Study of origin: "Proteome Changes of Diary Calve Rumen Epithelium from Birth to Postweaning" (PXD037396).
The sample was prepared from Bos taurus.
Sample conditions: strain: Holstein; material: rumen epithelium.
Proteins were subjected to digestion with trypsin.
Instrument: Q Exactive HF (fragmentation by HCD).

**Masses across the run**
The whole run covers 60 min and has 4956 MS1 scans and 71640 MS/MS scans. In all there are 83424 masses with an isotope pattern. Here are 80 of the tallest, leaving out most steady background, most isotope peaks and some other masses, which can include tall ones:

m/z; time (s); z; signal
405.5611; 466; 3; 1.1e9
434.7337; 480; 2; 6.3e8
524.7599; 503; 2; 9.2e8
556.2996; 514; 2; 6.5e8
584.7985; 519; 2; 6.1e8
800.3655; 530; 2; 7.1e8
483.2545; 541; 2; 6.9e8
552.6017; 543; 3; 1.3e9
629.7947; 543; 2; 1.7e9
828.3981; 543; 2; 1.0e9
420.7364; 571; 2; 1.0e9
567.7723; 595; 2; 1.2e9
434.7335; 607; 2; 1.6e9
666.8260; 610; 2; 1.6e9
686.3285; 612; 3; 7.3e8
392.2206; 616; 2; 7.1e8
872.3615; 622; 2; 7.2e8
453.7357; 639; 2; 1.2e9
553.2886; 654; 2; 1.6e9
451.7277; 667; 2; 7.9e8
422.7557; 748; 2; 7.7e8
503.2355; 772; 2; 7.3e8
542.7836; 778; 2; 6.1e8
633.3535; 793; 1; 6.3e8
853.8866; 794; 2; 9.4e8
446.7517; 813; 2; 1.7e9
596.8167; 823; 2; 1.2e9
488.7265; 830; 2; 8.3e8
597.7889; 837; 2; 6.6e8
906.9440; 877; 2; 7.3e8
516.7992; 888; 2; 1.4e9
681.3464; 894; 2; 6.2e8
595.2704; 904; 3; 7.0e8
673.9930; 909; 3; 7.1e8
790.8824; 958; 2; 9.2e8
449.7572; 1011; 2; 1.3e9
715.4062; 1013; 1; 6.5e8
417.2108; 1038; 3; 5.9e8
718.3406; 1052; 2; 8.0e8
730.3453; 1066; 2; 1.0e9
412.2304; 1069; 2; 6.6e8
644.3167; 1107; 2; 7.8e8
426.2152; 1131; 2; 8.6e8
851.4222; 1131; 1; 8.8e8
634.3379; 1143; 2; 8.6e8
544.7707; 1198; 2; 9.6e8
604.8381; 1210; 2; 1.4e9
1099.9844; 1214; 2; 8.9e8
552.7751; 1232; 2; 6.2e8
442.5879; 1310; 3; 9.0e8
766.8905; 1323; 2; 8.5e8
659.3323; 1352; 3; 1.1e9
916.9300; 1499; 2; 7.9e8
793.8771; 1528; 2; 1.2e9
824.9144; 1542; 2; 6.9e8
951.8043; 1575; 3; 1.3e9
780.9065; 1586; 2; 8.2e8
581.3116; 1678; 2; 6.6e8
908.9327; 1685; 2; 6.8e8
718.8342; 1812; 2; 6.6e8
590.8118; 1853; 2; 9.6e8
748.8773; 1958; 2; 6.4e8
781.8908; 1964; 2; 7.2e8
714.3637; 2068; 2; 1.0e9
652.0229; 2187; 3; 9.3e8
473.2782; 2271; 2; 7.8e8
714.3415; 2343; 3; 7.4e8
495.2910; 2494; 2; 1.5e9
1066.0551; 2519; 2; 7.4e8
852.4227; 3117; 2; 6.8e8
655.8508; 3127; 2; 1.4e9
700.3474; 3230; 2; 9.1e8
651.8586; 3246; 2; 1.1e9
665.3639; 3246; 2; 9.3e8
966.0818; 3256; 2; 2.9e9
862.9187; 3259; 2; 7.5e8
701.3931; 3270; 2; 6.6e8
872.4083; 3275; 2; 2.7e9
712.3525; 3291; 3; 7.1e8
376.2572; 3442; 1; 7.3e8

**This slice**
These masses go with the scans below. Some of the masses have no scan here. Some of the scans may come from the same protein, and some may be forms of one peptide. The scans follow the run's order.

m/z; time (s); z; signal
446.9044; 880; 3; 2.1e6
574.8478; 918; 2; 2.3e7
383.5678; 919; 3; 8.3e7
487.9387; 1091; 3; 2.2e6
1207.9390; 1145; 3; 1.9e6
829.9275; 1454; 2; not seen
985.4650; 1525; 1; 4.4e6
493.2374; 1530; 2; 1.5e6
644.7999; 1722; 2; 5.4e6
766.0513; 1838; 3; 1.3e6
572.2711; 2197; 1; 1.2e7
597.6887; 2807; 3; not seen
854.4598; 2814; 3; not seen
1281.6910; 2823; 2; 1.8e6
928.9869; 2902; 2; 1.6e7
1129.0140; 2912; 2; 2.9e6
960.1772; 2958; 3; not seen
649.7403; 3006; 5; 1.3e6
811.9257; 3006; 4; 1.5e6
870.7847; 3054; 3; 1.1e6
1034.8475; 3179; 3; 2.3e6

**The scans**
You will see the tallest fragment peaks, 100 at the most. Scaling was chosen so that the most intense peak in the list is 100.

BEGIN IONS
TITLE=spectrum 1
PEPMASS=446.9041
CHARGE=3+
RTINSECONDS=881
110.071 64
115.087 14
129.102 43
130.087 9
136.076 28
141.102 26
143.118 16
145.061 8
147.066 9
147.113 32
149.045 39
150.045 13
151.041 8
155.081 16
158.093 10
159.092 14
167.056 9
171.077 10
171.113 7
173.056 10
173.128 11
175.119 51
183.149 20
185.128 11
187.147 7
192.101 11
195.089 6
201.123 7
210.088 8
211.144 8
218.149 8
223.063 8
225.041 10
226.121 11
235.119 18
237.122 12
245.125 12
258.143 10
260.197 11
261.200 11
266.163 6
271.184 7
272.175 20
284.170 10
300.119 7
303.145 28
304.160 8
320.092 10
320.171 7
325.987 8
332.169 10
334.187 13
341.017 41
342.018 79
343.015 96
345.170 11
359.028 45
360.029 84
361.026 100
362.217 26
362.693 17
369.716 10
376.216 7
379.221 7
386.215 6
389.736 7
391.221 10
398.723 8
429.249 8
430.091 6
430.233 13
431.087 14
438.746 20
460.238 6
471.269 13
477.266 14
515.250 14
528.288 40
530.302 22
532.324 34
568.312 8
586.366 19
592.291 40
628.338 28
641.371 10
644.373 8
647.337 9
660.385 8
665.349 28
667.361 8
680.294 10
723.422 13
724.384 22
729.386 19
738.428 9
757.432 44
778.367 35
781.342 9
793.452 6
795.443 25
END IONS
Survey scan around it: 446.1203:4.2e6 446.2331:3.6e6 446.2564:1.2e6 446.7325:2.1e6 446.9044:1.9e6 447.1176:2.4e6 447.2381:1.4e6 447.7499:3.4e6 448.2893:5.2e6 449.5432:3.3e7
Call: N[Deamidated]GM[Oxidation]ILKPHFHK, probability 0.75
Protein: Large ribosomal subunit protein eL13 (RPL13, Q56JZ1), if the peptide is right
Explained peaks: immonium H 110.071; y1-H2O 129.102; y1-NH3 130.087; a2 145.061; y1 147.113; b2 173.056; y2-H2O 266.163; y2 284.170; b3 320.092; b7(2+) 386.215; y5 665.349; y6 793.452

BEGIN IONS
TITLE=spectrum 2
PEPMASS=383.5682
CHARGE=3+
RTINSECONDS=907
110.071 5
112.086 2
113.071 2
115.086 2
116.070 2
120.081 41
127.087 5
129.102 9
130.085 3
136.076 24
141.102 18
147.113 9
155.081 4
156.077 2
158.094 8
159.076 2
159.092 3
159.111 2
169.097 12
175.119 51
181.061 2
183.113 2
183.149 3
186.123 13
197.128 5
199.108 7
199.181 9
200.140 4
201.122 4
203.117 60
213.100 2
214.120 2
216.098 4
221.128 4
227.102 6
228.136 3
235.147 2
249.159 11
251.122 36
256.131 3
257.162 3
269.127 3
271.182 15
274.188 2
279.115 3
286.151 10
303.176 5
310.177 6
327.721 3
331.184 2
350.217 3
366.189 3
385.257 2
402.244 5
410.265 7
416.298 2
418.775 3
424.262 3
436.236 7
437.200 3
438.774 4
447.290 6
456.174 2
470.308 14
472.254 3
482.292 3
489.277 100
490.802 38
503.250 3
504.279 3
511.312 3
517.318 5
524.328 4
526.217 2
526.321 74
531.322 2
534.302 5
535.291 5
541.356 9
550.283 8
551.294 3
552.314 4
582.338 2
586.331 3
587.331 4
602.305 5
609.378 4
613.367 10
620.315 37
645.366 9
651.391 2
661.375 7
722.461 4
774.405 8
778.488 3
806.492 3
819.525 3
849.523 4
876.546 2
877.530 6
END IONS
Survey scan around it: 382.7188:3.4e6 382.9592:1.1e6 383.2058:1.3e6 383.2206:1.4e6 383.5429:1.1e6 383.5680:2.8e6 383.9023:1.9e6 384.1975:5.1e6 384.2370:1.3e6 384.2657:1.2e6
Call: PASGPLRPVVR, probability 0.99
Protein: Large ribosomal subunit protein eL13 (RPL13, Q56JZ1)
Explained peaks: immonium R-NH3 112.086; a2 141.102; y1-NH3 158.094; b2 169.097; y1 175.119; int. ASG 216.098; a3 228.136; b3 256.131; y2-NH3 257.162; y2 274.188; y7-NH3(2+) 410.265; y7(2+) 418.775; y8-NH3(2+) 438.774; y8(2+) 447.290; y4 470.308; y9-NH3(2+) 482.292; y9(2+) 490.802; y10-H2O(2+) 517.318; y10(2+) 526.321; y5-NH3 609.378; b7-H2O 661.375; y6-NH3 722.461; y7-NH3 819.525; y8-NH3 876.546

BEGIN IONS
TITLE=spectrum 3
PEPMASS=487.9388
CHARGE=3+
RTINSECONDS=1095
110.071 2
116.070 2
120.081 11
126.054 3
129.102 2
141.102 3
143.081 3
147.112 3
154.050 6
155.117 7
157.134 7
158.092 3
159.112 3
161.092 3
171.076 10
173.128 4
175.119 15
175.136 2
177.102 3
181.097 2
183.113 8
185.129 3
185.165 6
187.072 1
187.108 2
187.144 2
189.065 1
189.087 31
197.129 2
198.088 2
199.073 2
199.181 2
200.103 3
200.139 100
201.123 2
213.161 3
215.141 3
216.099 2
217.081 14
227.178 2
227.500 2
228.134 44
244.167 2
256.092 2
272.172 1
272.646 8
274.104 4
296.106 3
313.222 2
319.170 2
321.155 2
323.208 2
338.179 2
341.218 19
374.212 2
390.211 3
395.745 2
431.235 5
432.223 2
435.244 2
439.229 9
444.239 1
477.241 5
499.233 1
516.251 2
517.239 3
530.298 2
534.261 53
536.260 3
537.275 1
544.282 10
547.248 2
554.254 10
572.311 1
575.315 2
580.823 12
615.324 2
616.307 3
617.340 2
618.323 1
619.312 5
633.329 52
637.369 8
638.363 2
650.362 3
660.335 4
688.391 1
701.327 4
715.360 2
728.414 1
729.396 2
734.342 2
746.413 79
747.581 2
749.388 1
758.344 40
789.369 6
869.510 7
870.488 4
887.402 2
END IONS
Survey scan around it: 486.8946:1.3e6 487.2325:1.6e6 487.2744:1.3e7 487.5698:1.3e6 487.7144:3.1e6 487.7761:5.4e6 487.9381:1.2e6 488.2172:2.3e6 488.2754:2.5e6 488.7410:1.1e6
Call: not identified
Some peaks fit a peptide that may have been co-isolated: SEGFDTYR [z=2] - y1 175.119; b2 217.081; b3 274.104; y2 338.179; y3 439.229; y4 554.254; y5 701.327; y6 758.344

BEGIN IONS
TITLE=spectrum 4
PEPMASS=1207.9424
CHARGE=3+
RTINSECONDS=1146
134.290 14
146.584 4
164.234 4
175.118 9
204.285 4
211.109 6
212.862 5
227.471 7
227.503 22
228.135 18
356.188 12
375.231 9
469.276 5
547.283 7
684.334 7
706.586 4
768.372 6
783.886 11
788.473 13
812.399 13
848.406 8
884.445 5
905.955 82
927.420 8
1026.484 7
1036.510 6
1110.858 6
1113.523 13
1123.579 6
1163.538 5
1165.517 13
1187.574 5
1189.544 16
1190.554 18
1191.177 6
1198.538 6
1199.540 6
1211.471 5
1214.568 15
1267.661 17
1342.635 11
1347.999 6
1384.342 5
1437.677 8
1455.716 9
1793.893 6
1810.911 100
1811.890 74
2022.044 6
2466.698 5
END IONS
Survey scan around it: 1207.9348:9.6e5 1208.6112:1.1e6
Call: no confident match

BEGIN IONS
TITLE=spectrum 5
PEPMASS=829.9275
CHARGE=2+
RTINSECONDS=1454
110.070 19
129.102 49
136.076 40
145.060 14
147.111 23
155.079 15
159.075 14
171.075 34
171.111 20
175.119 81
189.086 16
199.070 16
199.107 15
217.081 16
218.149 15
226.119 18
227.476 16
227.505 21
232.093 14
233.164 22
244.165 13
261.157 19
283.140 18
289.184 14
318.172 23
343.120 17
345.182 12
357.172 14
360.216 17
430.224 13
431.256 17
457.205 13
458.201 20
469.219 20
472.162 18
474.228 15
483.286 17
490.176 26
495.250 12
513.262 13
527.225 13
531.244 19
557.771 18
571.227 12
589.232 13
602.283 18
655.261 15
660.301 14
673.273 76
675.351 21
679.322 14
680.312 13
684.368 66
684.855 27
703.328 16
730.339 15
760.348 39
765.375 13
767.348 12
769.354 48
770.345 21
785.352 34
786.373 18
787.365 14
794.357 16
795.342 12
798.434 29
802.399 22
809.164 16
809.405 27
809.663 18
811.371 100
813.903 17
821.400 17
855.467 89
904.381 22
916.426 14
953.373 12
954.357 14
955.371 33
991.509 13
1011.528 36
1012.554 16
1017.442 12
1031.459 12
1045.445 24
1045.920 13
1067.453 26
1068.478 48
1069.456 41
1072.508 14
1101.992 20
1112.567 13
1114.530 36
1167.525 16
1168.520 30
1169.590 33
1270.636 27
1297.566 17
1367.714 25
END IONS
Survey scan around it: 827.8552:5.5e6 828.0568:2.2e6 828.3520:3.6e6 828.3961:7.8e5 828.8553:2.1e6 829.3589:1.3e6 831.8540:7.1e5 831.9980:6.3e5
Call: AGYPTGTGVGPQAAAAAAK, probability 0.90
Protein: Elastin (ELN, A6QPK6)
Explained peaks: y1-H2O 129.102; immonium Y 136.076; y1 147.111; y2 218.149; y3 289.184; y4 360.216; y5 431.256; y16-H2O(2+) 675.351; y16(2+) 684.368; b9-H2O 786.373; y9 798.434; precursor-NH3(2+) 821.400; y10 855.467; y12 1011.528; y16 1367.714

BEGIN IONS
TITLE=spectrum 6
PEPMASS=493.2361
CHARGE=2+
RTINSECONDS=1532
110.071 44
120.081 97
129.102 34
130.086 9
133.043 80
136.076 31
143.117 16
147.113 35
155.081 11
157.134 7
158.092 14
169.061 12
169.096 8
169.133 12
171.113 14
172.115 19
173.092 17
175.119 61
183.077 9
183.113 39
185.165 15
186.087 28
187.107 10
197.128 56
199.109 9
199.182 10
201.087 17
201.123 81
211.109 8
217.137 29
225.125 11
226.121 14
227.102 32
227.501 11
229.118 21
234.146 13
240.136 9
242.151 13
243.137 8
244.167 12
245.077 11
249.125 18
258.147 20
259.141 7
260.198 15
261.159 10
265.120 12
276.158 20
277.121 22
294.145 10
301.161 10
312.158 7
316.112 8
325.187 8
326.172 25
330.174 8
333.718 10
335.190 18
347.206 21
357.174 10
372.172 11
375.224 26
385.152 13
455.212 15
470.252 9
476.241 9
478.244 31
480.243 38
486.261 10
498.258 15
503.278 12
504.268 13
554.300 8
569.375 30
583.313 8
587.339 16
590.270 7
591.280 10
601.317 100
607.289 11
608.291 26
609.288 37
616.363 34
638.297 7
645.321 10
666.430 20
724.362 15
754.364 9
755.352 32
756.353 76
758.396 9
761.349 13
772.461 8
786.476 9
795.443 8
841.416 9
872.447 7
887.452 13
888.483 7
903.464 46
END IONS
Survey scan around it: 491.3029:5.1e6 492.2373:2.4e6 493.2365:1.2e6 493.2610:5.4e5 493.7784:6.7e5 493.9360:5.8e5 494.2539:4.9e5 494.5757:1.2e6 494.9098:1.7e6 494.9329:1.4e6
Call: [Gln->pyro-Glu]-QIC[Carbamidomethyl]PEVEK, probability 0.99
Protein: Medium-chain acyl-CoA ligase ACSF2, mitochondrial (ACSF2, Q17QJ1)
Explained peaks: y1-H2O 129.102; y1-NH3 130.086; immonium C(cam) 133.043; y1 147.113; a2 197.128; b2 225.125; y2-H2O 258.147; y2 276.158; y5(2+) 301.161; y6-H2O(2+) 372.172; y3 375.224; b3 385.152; y4-H2O 486.261; y4 504.268; y5-H2O 583.313; y5 601.317; y6 761.349

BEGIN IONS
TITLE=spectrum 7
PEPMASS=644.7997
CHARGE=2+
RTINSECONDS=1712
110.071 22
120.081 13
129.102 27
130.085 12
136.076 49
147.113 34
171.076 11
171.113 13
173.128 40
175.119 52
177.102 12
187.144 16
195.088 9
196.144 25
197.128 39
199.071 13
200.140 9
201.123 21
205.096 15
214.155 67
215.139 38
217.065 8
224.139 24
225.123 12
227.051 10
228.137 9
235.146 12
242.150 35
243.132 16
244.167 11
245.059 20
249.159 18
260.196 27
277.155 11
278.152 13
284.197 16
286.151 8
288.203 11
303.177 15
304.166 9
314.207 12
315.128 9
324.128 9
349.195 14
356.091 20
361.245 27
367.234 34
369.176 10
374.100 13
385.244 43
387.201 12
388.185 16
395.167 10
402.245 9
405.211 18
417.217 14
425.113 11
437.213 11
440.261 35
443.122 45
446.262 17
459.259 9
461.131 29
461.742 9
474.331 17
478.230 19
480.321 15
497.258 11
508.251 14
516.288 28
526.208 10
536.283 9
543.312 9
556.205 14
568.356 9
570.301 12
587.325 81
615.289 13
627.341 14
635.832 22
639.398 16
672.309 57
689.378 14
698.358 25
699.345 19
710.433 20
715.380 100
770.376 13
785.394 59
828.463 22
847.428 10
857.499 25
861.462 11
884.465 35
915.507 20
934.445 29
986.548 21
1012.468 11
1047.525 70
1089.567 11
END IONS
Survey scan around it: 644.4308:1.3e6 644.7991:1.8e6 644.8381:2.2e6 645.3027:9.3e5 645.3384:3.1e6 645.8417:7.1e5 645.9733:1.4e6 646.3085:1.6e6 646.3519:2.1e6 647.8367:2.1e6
Call: C[Pyro-carbamidomethyl]TESLQANVQR, probability 0.75
Protein: Large ribosomal subunit protein eL13 (RPL13, Q56JZ1), if the peptide is right
Explained peaks: y1 175.119; a2 217.065; b2-H2O 227.051; b2 245.059; y2-NH3 286.151; y2 303.177; b3-H2O 356.091; b3 374.100; y3 402.245; b4-H2O 443.122; b4 461.131; y4 516.288; b5-H2O 556.205; y5-NH3 570.301; y5 587.325; y6-NH3 698.358; y6 715.380; y7 828.463; y8 915.507

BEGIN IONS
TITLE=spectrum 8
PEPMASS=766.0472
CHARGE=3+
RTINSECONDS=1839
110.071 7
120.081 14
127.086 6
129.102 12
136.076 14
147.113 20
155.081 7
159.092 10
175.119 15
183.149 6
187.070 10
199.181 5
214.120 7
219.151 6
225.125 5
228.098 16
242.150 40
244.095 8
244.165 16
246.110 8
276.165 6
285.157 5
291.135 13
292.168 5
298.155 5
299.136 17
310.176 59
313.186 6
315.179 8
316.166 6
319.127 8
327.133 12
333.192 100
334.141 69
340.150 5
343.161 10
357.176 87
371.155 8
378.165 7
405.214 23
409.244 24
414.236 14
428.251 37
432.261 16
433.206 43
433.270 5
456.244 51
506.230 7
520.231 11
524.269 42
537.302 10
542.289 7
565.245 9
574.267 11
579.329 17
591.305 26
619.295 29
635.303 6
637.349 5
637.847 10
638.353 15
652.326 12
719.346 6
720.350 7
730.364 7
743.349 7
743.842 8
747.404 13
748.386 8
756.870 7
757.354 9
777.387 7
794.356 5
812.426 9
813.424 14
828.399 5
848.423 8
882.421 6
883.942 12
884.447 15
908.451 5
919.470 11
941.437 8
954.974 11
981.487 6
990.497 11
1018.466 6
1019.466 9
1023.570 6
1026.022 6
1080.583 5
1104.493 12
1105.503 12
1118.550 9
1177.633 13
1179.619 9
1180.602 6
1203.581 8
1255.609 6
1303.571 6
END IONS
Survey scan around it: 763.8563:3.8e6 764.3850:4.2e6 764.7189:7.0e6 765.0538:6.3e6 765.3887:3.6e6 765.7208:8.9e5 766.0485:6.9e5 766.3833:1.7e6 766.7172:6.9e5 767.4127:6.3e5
Call: SSAAAAAAAAGQIHHVTEN[Deamidated]GGLYK, probability 0.98
Protein: serine C-palmitoyltransferase (SPTLC2, A5PKM3)
Explained peaks: immonium H 110.071; y1-H2O 129.102; immonium Y 136.076; y1 147.113; int. AAA 214.120; b3-H2O 228.098; b3 246.110; int. AAAA 285.157; b4-H2O 299.136; y2 310.176; int. N[Deamidated]GGL 343.161; y8-NH3(2+) 433.206; y5 537.302; y11-H2O(2+) 619.295; y6-NH3 635.303; y6 652.326; y14(2+) 777.387; y16(2+) 848.423; y8 882.421; y17(2+) 883.942; y17(2+) 13C 884.447; y18(2+) 919.470; y19(2+) 954.974; y9 981.487; y20(2+) 990.497; y21(2+) 1026.022; y10 1118.550; y11 1255.609

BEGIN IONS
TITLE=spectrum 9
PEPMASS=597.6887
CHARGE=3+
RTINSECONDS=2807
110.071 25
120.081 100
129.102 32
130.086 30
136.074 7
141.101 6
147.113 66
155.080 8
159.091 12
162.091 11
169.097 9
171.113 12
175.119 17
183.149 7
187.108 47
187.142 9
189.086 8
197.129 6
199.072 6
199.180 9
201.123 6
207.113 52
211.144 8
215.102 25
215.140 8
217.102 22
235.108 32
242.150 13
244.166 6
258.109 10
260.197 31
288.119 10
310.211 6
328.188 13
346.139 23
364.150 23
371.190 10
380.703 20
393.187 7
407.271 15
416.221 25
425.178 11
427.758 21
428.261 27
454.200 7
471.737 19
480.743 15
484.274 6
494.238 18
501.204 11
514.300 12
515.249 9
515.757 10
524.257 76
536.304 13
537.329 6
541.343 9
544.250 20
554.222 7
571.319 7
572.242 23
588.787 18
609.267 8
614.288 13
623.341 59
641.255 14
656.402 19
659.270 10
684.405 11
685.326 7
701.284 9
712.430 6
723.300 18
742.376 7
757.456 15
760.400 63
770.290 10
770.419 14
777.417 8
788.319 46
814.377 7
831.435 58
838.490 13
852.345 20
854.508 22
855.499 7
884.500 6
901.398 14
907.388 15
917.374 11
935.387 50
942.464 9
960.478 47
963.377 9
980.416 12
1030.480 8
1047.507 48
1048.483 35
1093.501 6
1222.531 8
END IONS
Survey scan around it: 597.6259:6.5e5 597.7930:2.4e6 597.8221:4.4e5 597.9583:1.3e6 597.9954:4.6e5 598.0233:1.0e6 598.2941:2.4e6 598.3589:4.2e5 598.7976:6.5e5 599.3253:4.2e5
Call: FPGIGVLPGVPTGAGVKPK, probability 0.90
Protein: Elastin (ELN, A6QPK6)
Explained peaks: immonium F 120.081; y1-H2O 129.102; y1-NH3 130.086; y1 147.113; y2 244.166; y9(2+) 427.758; b6 571.319; y7 656.402; b7 684.405; y8 757.456; b9 838.490; y9 854.508

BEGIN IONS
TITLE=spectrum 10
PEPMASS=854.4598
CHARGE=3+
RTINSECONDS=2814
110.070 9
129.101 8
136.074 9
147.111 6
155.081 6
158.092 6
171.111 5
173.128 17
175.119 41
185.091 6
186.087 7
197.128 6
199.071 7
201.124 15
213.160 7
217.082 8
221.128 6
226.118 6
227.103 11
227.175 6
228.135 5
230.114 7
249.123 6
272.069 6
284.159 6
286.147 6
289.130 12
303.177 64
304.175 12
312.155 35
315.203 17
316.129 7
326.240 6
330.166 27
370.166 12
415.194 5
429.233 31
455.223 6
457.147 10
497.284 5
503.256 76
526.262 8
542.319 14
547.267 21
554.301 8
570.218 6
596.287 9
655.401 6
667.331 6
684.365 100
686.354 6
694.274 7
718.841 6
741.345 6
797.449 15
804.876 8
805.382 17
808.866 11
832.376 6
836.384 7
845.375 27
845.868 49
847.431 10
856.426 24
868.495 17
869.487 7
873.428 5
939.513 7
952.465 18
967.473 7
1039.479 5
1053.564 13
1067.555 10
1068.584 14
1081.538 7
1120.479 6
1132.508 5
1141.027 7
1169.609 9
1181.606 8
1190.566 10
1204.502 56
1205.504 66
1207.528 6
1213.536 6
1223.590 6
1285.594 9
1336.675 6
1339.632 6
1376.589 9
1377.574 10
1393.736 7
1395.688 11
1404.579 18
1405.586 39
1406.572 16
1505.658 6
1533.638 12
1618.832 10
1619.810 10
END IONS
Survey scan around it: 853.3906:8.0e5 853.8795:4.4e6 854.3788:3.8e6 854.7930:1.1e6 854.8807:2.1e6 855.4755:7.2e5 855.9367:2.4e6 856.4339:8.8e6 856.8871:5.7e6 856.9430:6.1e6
Call: DTIVLLC[Carbamidomethyl]KPEPELNAAIPSANPAK, probability 0.99
Protein: Programmed cell death 6-interacting protein (PDCD6IP, E1BKM4)
Explained peaks: y1-H2O 129.101; y1 147.111; b2-H2O 199.071; y2-NH3 201.124; b2 217.082; b3-H2O 312.155; y3 315.203; b3 330.166; b4 429.233; b5 542.319; b6 655.401; y7-NH3 667.331; y7 684.365; y8 797.449; b15(2+) 847.431; y9 868.495; y10 939.513; y11 1053.564; b10 1169.609; y16 1618.832

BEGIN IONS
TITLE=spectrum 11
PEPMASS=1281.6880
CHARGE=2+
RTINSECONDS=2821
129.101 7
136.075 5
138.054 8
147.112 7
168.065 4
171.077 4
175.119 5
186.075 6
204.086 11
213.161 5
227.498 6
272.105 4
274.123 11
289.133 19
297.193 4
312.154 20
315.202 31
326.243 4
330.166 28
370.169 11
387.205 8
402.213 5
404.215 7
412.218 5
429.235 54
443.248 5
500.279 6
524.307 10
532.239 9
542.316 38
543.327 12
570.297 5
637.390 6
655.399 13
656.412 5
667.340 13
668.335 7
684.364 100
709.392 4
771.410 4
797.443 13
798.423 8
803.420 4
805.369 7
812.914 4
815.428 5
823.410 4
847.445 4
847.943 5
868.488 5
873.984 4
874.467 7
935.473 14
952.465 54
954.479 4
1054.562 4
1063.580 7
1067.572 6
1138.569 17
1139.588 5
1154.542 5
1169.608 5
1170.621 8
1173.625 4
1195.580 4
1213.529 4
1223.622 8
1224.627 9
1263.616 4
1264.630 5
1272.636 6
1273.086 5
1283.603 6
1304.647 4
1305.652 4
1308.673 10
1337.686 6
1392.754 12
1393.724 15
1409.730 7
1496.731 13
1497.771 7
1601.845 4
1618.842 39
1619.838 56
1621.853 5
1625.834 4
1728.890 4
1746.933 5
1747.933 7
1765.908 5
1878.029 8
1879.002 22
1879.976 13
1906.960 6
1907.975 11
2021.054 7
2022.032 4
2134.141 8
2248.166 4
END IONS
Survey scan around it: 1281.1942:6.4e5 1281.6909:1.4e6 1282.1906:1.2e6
Relative to scan 10, the neutral mass is about 1.00 Da heavier. Shared peaks include scan 10's b5, b6, b10, y1, y3, y7, y8 and y9. Shifted by that mass, divided by the ion's charge: that scan's b15(2+) to 847.943, y11 to 1054.562, y16 to 1619.838.
Call: DTIVLLC[Carbamidomethyl]KPEPELN[Deamidated]AAIPSANPAK, probability 0.85
Protein: Programmed cell death 6-interacting protein (PDCD6IP, E1BKM4)
Explained peaks: y1-H2O 129.101; y1 147.112; int. IV 213.161; int. LC[Carbamidomethyl] 274.123; int. C[Carbamidomethyl]K 289.133; y3-H2O 297.193; b3-H2O 312.154; y3 315.202; int. IVL 326.243; b3 330.166; int. PSAN 370.169; int. LLC[Carbamidomethyl] 387.205; y4-NH3 412.218; b4 429.235; y5 500.279; b5-H2O 524.307; b5 542.316; y6-NH3 570.297; b6-H2O 637.390; b6 655.399; y7-NH3 667.340; y7 684.364; y8 797.443; b14-H2O(2+) 803.420; b7 815.428; b15(2+) 847.943; y9 868.488; y17(2+) 874.467; y18(2+) 954.479; y11 1054.562; b20(2+) 1067.572; b10 1169.608; y22(2+) 1173.625; y14 1393.724; y16-H2O 1601.845; y16 1619.838; y17 1747.933; b16 1765.908; b17 1879.002; y18 1907.975; y19 2021.054; b20 2134.141; b21 2248.166

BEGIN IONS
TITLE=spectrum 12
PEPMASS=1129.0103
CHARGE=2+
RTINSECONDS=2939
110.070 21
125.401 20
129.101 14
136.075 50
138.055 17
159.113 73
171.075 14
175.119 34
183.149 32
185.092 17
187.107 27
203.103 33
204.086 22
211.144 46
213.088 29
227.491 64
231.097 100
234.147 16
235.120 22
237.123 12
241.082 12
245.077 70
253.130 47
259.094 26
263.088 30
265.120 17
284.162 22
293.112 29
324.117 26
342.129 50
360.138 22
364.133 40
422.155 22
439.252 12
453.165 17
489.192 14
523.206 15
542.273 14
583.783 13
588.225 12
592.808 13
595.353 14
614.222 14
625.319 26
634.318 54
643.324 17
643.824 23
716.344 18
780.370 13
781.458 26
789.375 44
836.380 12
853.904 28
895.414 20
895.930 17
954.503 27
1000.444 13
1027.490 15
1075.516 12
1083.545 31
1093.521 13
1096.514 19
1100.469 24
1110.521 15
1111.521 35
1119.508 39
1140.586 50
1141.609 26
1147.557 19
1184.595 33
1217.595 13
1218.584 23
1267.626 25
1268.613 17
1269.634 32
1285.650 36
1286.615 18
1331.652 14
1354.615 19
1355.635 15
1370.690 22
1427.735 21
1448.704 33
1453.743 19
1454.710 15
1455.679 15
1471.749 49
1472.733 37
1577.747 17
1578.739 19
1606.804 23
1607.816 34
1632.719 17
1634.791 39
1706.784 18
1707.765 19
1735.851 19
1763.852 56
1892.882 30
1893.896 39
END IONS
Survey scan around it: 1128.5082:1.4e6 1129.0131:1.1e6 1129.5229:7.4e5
Call: SVPLLDRPFDETTYEETED with an M+1 precursor, probability 0.99
Protein: serine C-palmitoyltransferase (SPTLC2, A5PKM3)
Explained peaks: immonium Y 136.075; a2 159.113; b2 187.107; y2-H2O 245.077; y2 263.088; b3 284.162; int. EET-H2O 342.129; int. EET 360.138; y3 364.133; int. YEE 422.155; int. PLLD 439.252; int. TYEE 523.206; int. PLLDR 595.353; b7 781.458; precursor-H2O(2+) 1119.508; b10 1140.586; b11 1269.634; b12 1370.690; b13-H2O 1453.743; b13-NH3 1454.710; b13 1471.749; a14 1606.804; a14 13C 1607.816; b14 1634.791; a15 1735.851; b15 1763.852; b16 1892.882; b16 13C 1893.896

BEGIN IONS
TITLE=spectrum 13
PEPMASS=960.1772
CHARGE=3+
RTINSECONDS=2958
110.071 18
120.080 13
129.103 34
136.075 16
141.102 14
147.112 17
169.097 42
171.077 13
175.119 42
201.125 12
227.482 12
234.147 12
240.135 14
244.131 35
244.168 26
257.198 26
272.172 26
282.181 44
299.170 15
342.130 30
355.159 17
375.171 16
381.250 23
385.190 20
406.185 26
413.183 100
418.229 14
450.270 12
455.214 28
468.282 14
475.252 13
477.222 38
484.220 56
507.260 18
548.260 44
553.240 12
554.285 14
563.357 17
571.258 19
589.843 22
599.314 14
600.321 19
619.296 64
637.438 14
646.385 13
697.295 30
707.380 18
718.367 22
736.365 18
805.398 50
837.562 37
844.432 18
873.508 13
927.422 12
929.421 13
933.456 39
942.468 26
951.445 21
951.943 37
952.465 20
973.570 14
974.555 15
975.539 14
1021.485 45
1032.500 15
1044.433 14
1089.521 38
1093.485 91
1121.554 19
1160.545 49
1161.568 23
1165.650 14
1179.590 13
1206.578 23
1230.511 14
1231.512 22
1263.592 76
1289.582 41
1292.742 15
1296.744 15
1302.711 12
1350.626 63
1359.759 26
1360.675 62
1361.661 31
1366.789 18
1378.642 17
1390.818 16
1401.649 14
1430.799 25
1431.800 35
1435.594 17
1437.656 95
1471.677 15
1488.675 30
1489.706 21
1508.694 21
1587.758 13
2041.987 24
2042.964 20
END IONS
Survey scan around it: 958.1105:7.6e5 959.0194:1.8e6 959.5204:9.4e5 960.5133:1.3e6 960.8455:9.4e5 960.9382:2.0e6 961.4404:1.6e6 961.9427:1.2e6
Call: KKPALVSIPEDIVQAEAGGMHTVC[Carbamidomethyl]LSK, probability 0.99
Protein: Regulator of chromosome condensation (RCC1, A0A3Q1LX10)
Explained peaks: immonium H 110.071; b2(2+) 129.103; y1 147.112; y2 234.147; b2 257.198; int. PAL 282.181; int. VQA 299.170; int. PED 342.130; int. PALV 381.250; int. IPED 455.214; int. PALVS 468.282; y4 507.260; int. PEDIV 554.285; b11(2+) 589.843; b6 637.438; b12(2+) 646.385; y6 707.380; b8 837.562; y7 844.432; y19(2+) 1021.485; y9 1032.500; y10 1089.521; y21(2+) 1121.554; y11 1160.545; y12 1289.582; b13 1390.818; y14-NH3 1471.677; y14 1488.675; y15 1587.758; y19 2041.987

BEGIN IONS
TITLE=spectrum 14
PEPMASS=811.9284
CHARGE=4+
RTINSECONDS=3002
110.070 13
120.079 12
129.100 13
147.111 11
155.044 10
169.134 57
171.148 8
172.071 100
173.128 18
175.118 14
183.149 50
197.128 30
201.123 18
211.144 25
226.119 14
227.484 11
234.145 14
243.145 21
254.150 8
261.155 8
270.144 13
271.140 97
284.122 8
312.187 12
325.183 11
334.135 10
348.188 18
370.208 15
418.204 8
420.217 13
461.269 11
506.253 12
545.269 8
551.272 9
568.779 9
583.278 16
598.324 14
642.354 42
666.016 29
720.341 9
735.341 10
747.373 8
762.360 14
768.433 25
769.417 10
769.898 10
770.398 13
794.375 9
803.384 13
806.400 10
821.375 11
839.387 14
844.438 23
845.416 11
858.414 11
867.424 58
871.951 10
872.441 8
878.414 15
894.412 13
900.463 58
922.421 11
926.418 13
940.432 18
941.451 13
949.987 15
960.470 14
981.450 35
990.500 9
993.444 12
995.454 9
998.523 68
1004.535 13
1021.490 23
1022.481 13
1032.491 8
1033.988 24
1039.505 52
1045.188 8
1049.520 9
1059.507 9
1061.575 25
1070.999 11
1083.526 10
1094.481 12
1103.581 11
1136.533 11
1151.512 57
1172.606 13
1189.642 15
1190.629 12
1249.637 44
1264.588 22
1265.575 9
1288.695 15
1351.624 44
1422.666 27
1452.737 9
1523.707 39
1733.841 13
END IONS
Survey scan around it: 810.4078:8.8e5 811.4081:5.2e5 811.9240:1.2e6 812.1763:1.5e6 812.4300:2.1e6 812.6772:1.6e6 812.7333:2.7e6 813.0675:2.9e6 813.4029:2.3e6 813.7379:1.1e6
Call: LSSGELDHTVPLPVGGFSYVQGHVGLHLSNK, probability 0.99
Protein: Medium-chain acyl-CoA ligase ACSF2, mitochondrial (ACSF2, Q17QJ1)
Explained peaks: immonium H 110.070; immonium F 120.079; y1-H2O 129.100; y1 147.111; a2 173.128; b2 201.123; y2-H2O 243.145; int. PVG 254.150; y2 261.155; b3-H2O 270.144; y3 348.188; y4 461.269; int. PVGGFS 545.269; b11(2+) 568.779; y5 598.324; y19(3+) 666.016; y7 768.433; y14(2+) 769.898; y14(2+) 13C 770.398; b8-H2O 821.375; b8 839.387; b25(3+) 845.416; y16(2+) 871.951; y17(2+) 900.463; b9-H2O 922.421; b9 940.432; y18(2+) 949.987; y19(2+) 998.523; b10-H2O 1021.490; b10 1039.505; y10 1061.575; b21-H2O(2+) 1083.526; y21(2+) 1103.581; y11-NH3 1172.606; y11 1189.642; b12 1249.637; y12 1288.695

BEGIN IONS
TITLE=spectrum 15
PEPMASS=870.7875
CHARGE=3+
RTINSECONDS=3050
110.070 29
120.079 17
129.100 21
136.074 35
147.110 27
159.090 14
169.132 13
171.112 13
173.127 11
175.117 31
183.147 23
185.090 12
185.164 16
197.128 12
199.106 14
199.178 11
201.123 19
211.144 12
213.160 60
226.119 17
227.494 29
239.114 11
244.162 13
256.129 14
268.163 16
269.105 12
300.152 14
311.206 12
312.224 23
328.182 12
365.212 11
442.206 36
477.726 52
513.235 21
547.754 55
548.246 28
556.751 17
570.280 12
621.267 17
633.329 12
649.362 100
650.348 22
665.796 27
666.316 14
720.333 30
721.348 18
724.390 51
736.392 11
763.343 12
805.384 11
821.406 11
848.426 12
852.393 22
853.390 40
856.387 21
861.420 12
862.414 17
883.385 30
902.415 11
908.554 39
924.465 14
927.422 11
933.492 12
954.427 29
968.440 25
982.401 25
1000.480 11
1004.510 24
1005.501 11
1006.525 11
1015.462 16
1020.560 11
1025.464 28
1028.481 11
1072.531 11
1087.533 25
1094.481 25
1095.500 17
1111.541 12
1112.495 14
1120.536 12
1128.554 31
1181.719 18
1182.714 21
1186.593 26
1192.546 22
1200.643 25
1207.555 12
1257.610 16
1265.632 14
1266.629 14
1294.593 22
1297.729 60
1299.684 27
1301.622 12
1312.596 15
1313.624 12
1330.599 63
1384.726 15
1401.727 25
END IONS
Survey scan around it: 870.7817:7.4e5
Call: THSHSAVYAASLSPPVAEQIITAMK with an M+1 precursor, probability 0.99
Protein: serine C-palmitoyltransferase (SPTLC2, A5PKM3)
Explained peaks: immonium H 110.070; y1-H2O 129.100; immonium Y 136.074; y1 147.110; b2 239.114; int. PVA 268.163; int. VAE 300.152; int. PPVA 365.212; b8(2+) 442.206; b10(2+) 513.235; b11-H2O(2+) 547.754; b11(2+) 556.751; b6 621.267; y12(2+) 649.362; b7 720.333; b8 883.385; y8 933.492; b9 954.427; b10 1025.464; b11-H2O 1094.481; b11 1112.495; y11 1200.643; b12-H2O 1207.555; b13-H2O 1294.593; b13 1312.596; y13 1384.726

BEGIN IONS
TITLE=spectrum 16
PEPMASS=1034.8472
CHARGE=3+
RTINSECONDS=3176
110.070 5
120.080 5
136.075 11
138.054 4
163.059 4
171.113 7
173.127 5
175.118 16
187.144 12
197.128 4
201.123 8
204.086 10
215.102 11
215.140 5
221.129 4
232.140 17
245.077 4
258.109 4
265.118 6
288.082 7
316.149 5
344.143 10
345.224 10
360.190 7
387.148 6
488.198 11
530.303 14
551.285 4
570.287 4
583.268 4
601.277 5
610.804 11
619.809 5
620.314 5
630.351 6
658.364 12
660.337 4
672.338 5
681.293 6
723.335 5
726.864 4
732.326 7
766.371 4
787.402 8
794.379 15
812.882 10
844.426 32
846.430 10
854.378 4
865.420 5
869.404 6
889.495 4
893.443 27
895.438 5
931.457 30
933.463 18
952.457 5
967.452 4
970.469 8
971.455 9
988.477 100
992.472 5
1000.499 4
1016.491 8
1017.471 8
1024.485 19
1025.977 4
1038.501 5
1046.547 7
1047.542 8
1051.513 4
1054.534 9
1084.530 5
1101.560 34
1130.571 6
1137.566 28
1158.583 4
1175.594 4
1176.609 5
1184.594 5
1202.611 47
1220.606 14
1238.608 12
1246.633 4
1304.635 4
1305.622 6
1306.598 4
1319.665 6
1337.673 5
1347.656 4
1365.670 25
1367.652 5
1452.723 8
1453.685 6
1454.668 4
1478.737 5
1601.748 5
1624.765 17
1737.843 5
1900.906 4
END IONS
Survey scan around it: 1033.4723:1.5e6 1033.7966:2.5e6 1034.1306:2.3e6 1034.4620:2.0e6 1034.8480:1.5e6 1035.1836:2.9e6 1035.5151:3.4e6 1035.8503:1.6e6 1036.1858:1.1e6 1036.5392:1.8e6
Call: VASGNDHLVMLTVDGDLYTLGSGEQGQLGR, probability 0.99
Protein: Regulator of chromosome condensation (RCC1, A0A3Q1LX10)
Explained peaks: immonium H 110.070; immonium Y 136.075; b2 171.113; int. TV-CO 173.127; y1 175.118; int. LT-CO 187.144; int. LT-H2O 197.128; int. TV 201.123; int. VD 215.102; int. LT 215.140; y2 232.140; int. EQ 258.109; int. YT 265.118; int. DGD 288.082; int. TVD 316.149; y3 345.224; int. VDGD 387.148; y5 530.303; y11(2+) 551.285; b12-H2O(2+) 610.804; b12(2+) 619.809; b12(2+) 13C 620.314; y6 658.364; b13-H2O(2+) 660.337; b7 681.293; b14(2+) 726.864; y7 787.402; b8 794.379; b16(2+) 812.882; y8 844.426; b9 893.443; y9 931.457; y10-H2O 970.469; y10-NH3 971.455; y10 988.477; b19-H2O(2+) 992.472; b10 1024.485; y11-NH3 1084.530; y11 1101.560; b11 1137.566; y12-H2O 1184.594; y12 1202.611; b12-H2O 1220.606; b12 1238.608; b13-H2O 1319.665; b13 1337.673; y13-H2O 1347.656; y13 1365.670; b14 1452.723; b16 1624.765; b17 1737.843; b18 1900.906

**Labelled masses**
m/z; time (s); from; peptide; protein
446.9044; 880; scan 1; N[Deamidated]GM[Oxidation]ILKPHFHK (uncertain); RPL13, if the peptide is right
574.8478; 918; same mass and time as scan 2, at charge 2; PASGPLRPVVR; RPL13
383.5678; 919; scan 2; PASGPLRPVVR; RPL13
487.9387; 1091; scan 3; unknown; -
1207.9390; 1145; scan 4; unknown; -
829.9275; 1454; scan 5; AGYPTGTGVGPQAAAAAAK; ELN
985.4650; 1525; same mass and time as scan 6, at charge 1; [Gln->pyro-Glu]-QIC[Carbamidomethyl]PEVEK; ACSF2
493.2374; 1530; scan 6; [Gln->pyro-Glu]-QIC[Carbamidomethyl]PEVEK; ACSF2
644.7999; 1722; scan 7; C[Pyro-carbamidomethyl]TESLQANVQR (uncertain); RPL13, if the peptide is right
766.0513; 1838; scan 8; SSAAAAAAAAGQIHHVTEN[Deamidated]GGLYK; SPTLC2
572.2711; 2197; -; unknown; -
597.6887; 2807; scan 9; FPGIGVLPGVPTGAGVKPK; ELN
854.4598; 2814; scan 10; DTIVLLC[Carbamidomethyl]KPEPELNAAIPSANPAK; PDCD6IP
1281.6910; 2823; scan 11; DTIVLLC[Carbamidomethyl]KPEPELN[Deamidated]AAIPSANPAK; PDCD6IP
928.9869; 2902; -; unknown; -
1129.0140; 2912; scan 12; SVPLLDRPFDETTYEETED with an M+1 precursor; SPTLC2
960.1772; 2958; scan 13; KKPALVSIPEDIVQAEAGGMHTVC[Carbamidomethyl]LSK; RCC1
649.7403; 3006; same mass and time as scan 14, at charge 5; LSSGELDHTVPLPVGGFSYVQGHVGLHLSNK; ACSF2
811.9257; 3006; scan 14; LSSGELDHTVPLPVGGFSYVQGHVGLHLSNK; ACSF2
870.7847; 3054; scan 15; THSHSAVYAASLSPPVAEQIITAMK with an M+1 precursor; SPTLC2
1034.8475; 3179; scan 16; VASGNDHLVMLTVDGDLYTLGSGEQGQLGR; RCC1

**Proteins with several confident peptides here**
- Scans 5 and 9: 2 peptides of Elastin (ELN, A6QPK6). These scans cover residues 169-187 and 251-269 of its 805 residues.
- Scans 6 and 14: 2 peptides of Medium-chain acyl-CoA ligase ACSF2, mitochondrial (ACSF2, Q17QJ1). These scans cover residues 42-72 and 192-199 of its 615 residues.
- Scans 8, 12 and 15: 3 peptides of serine C-palmitoyltransferase (SPTLC2, A5PKM3). These scans cover residues 33-56, 400-424 and 544-562 of its 562 residues.
- Scans 13 and 16: 2 peptides of Regulator of chromosome condensation (RCC1, A0A3Q1LX10). These scans cover residues 94-120 and 213-242 of its 458 residues.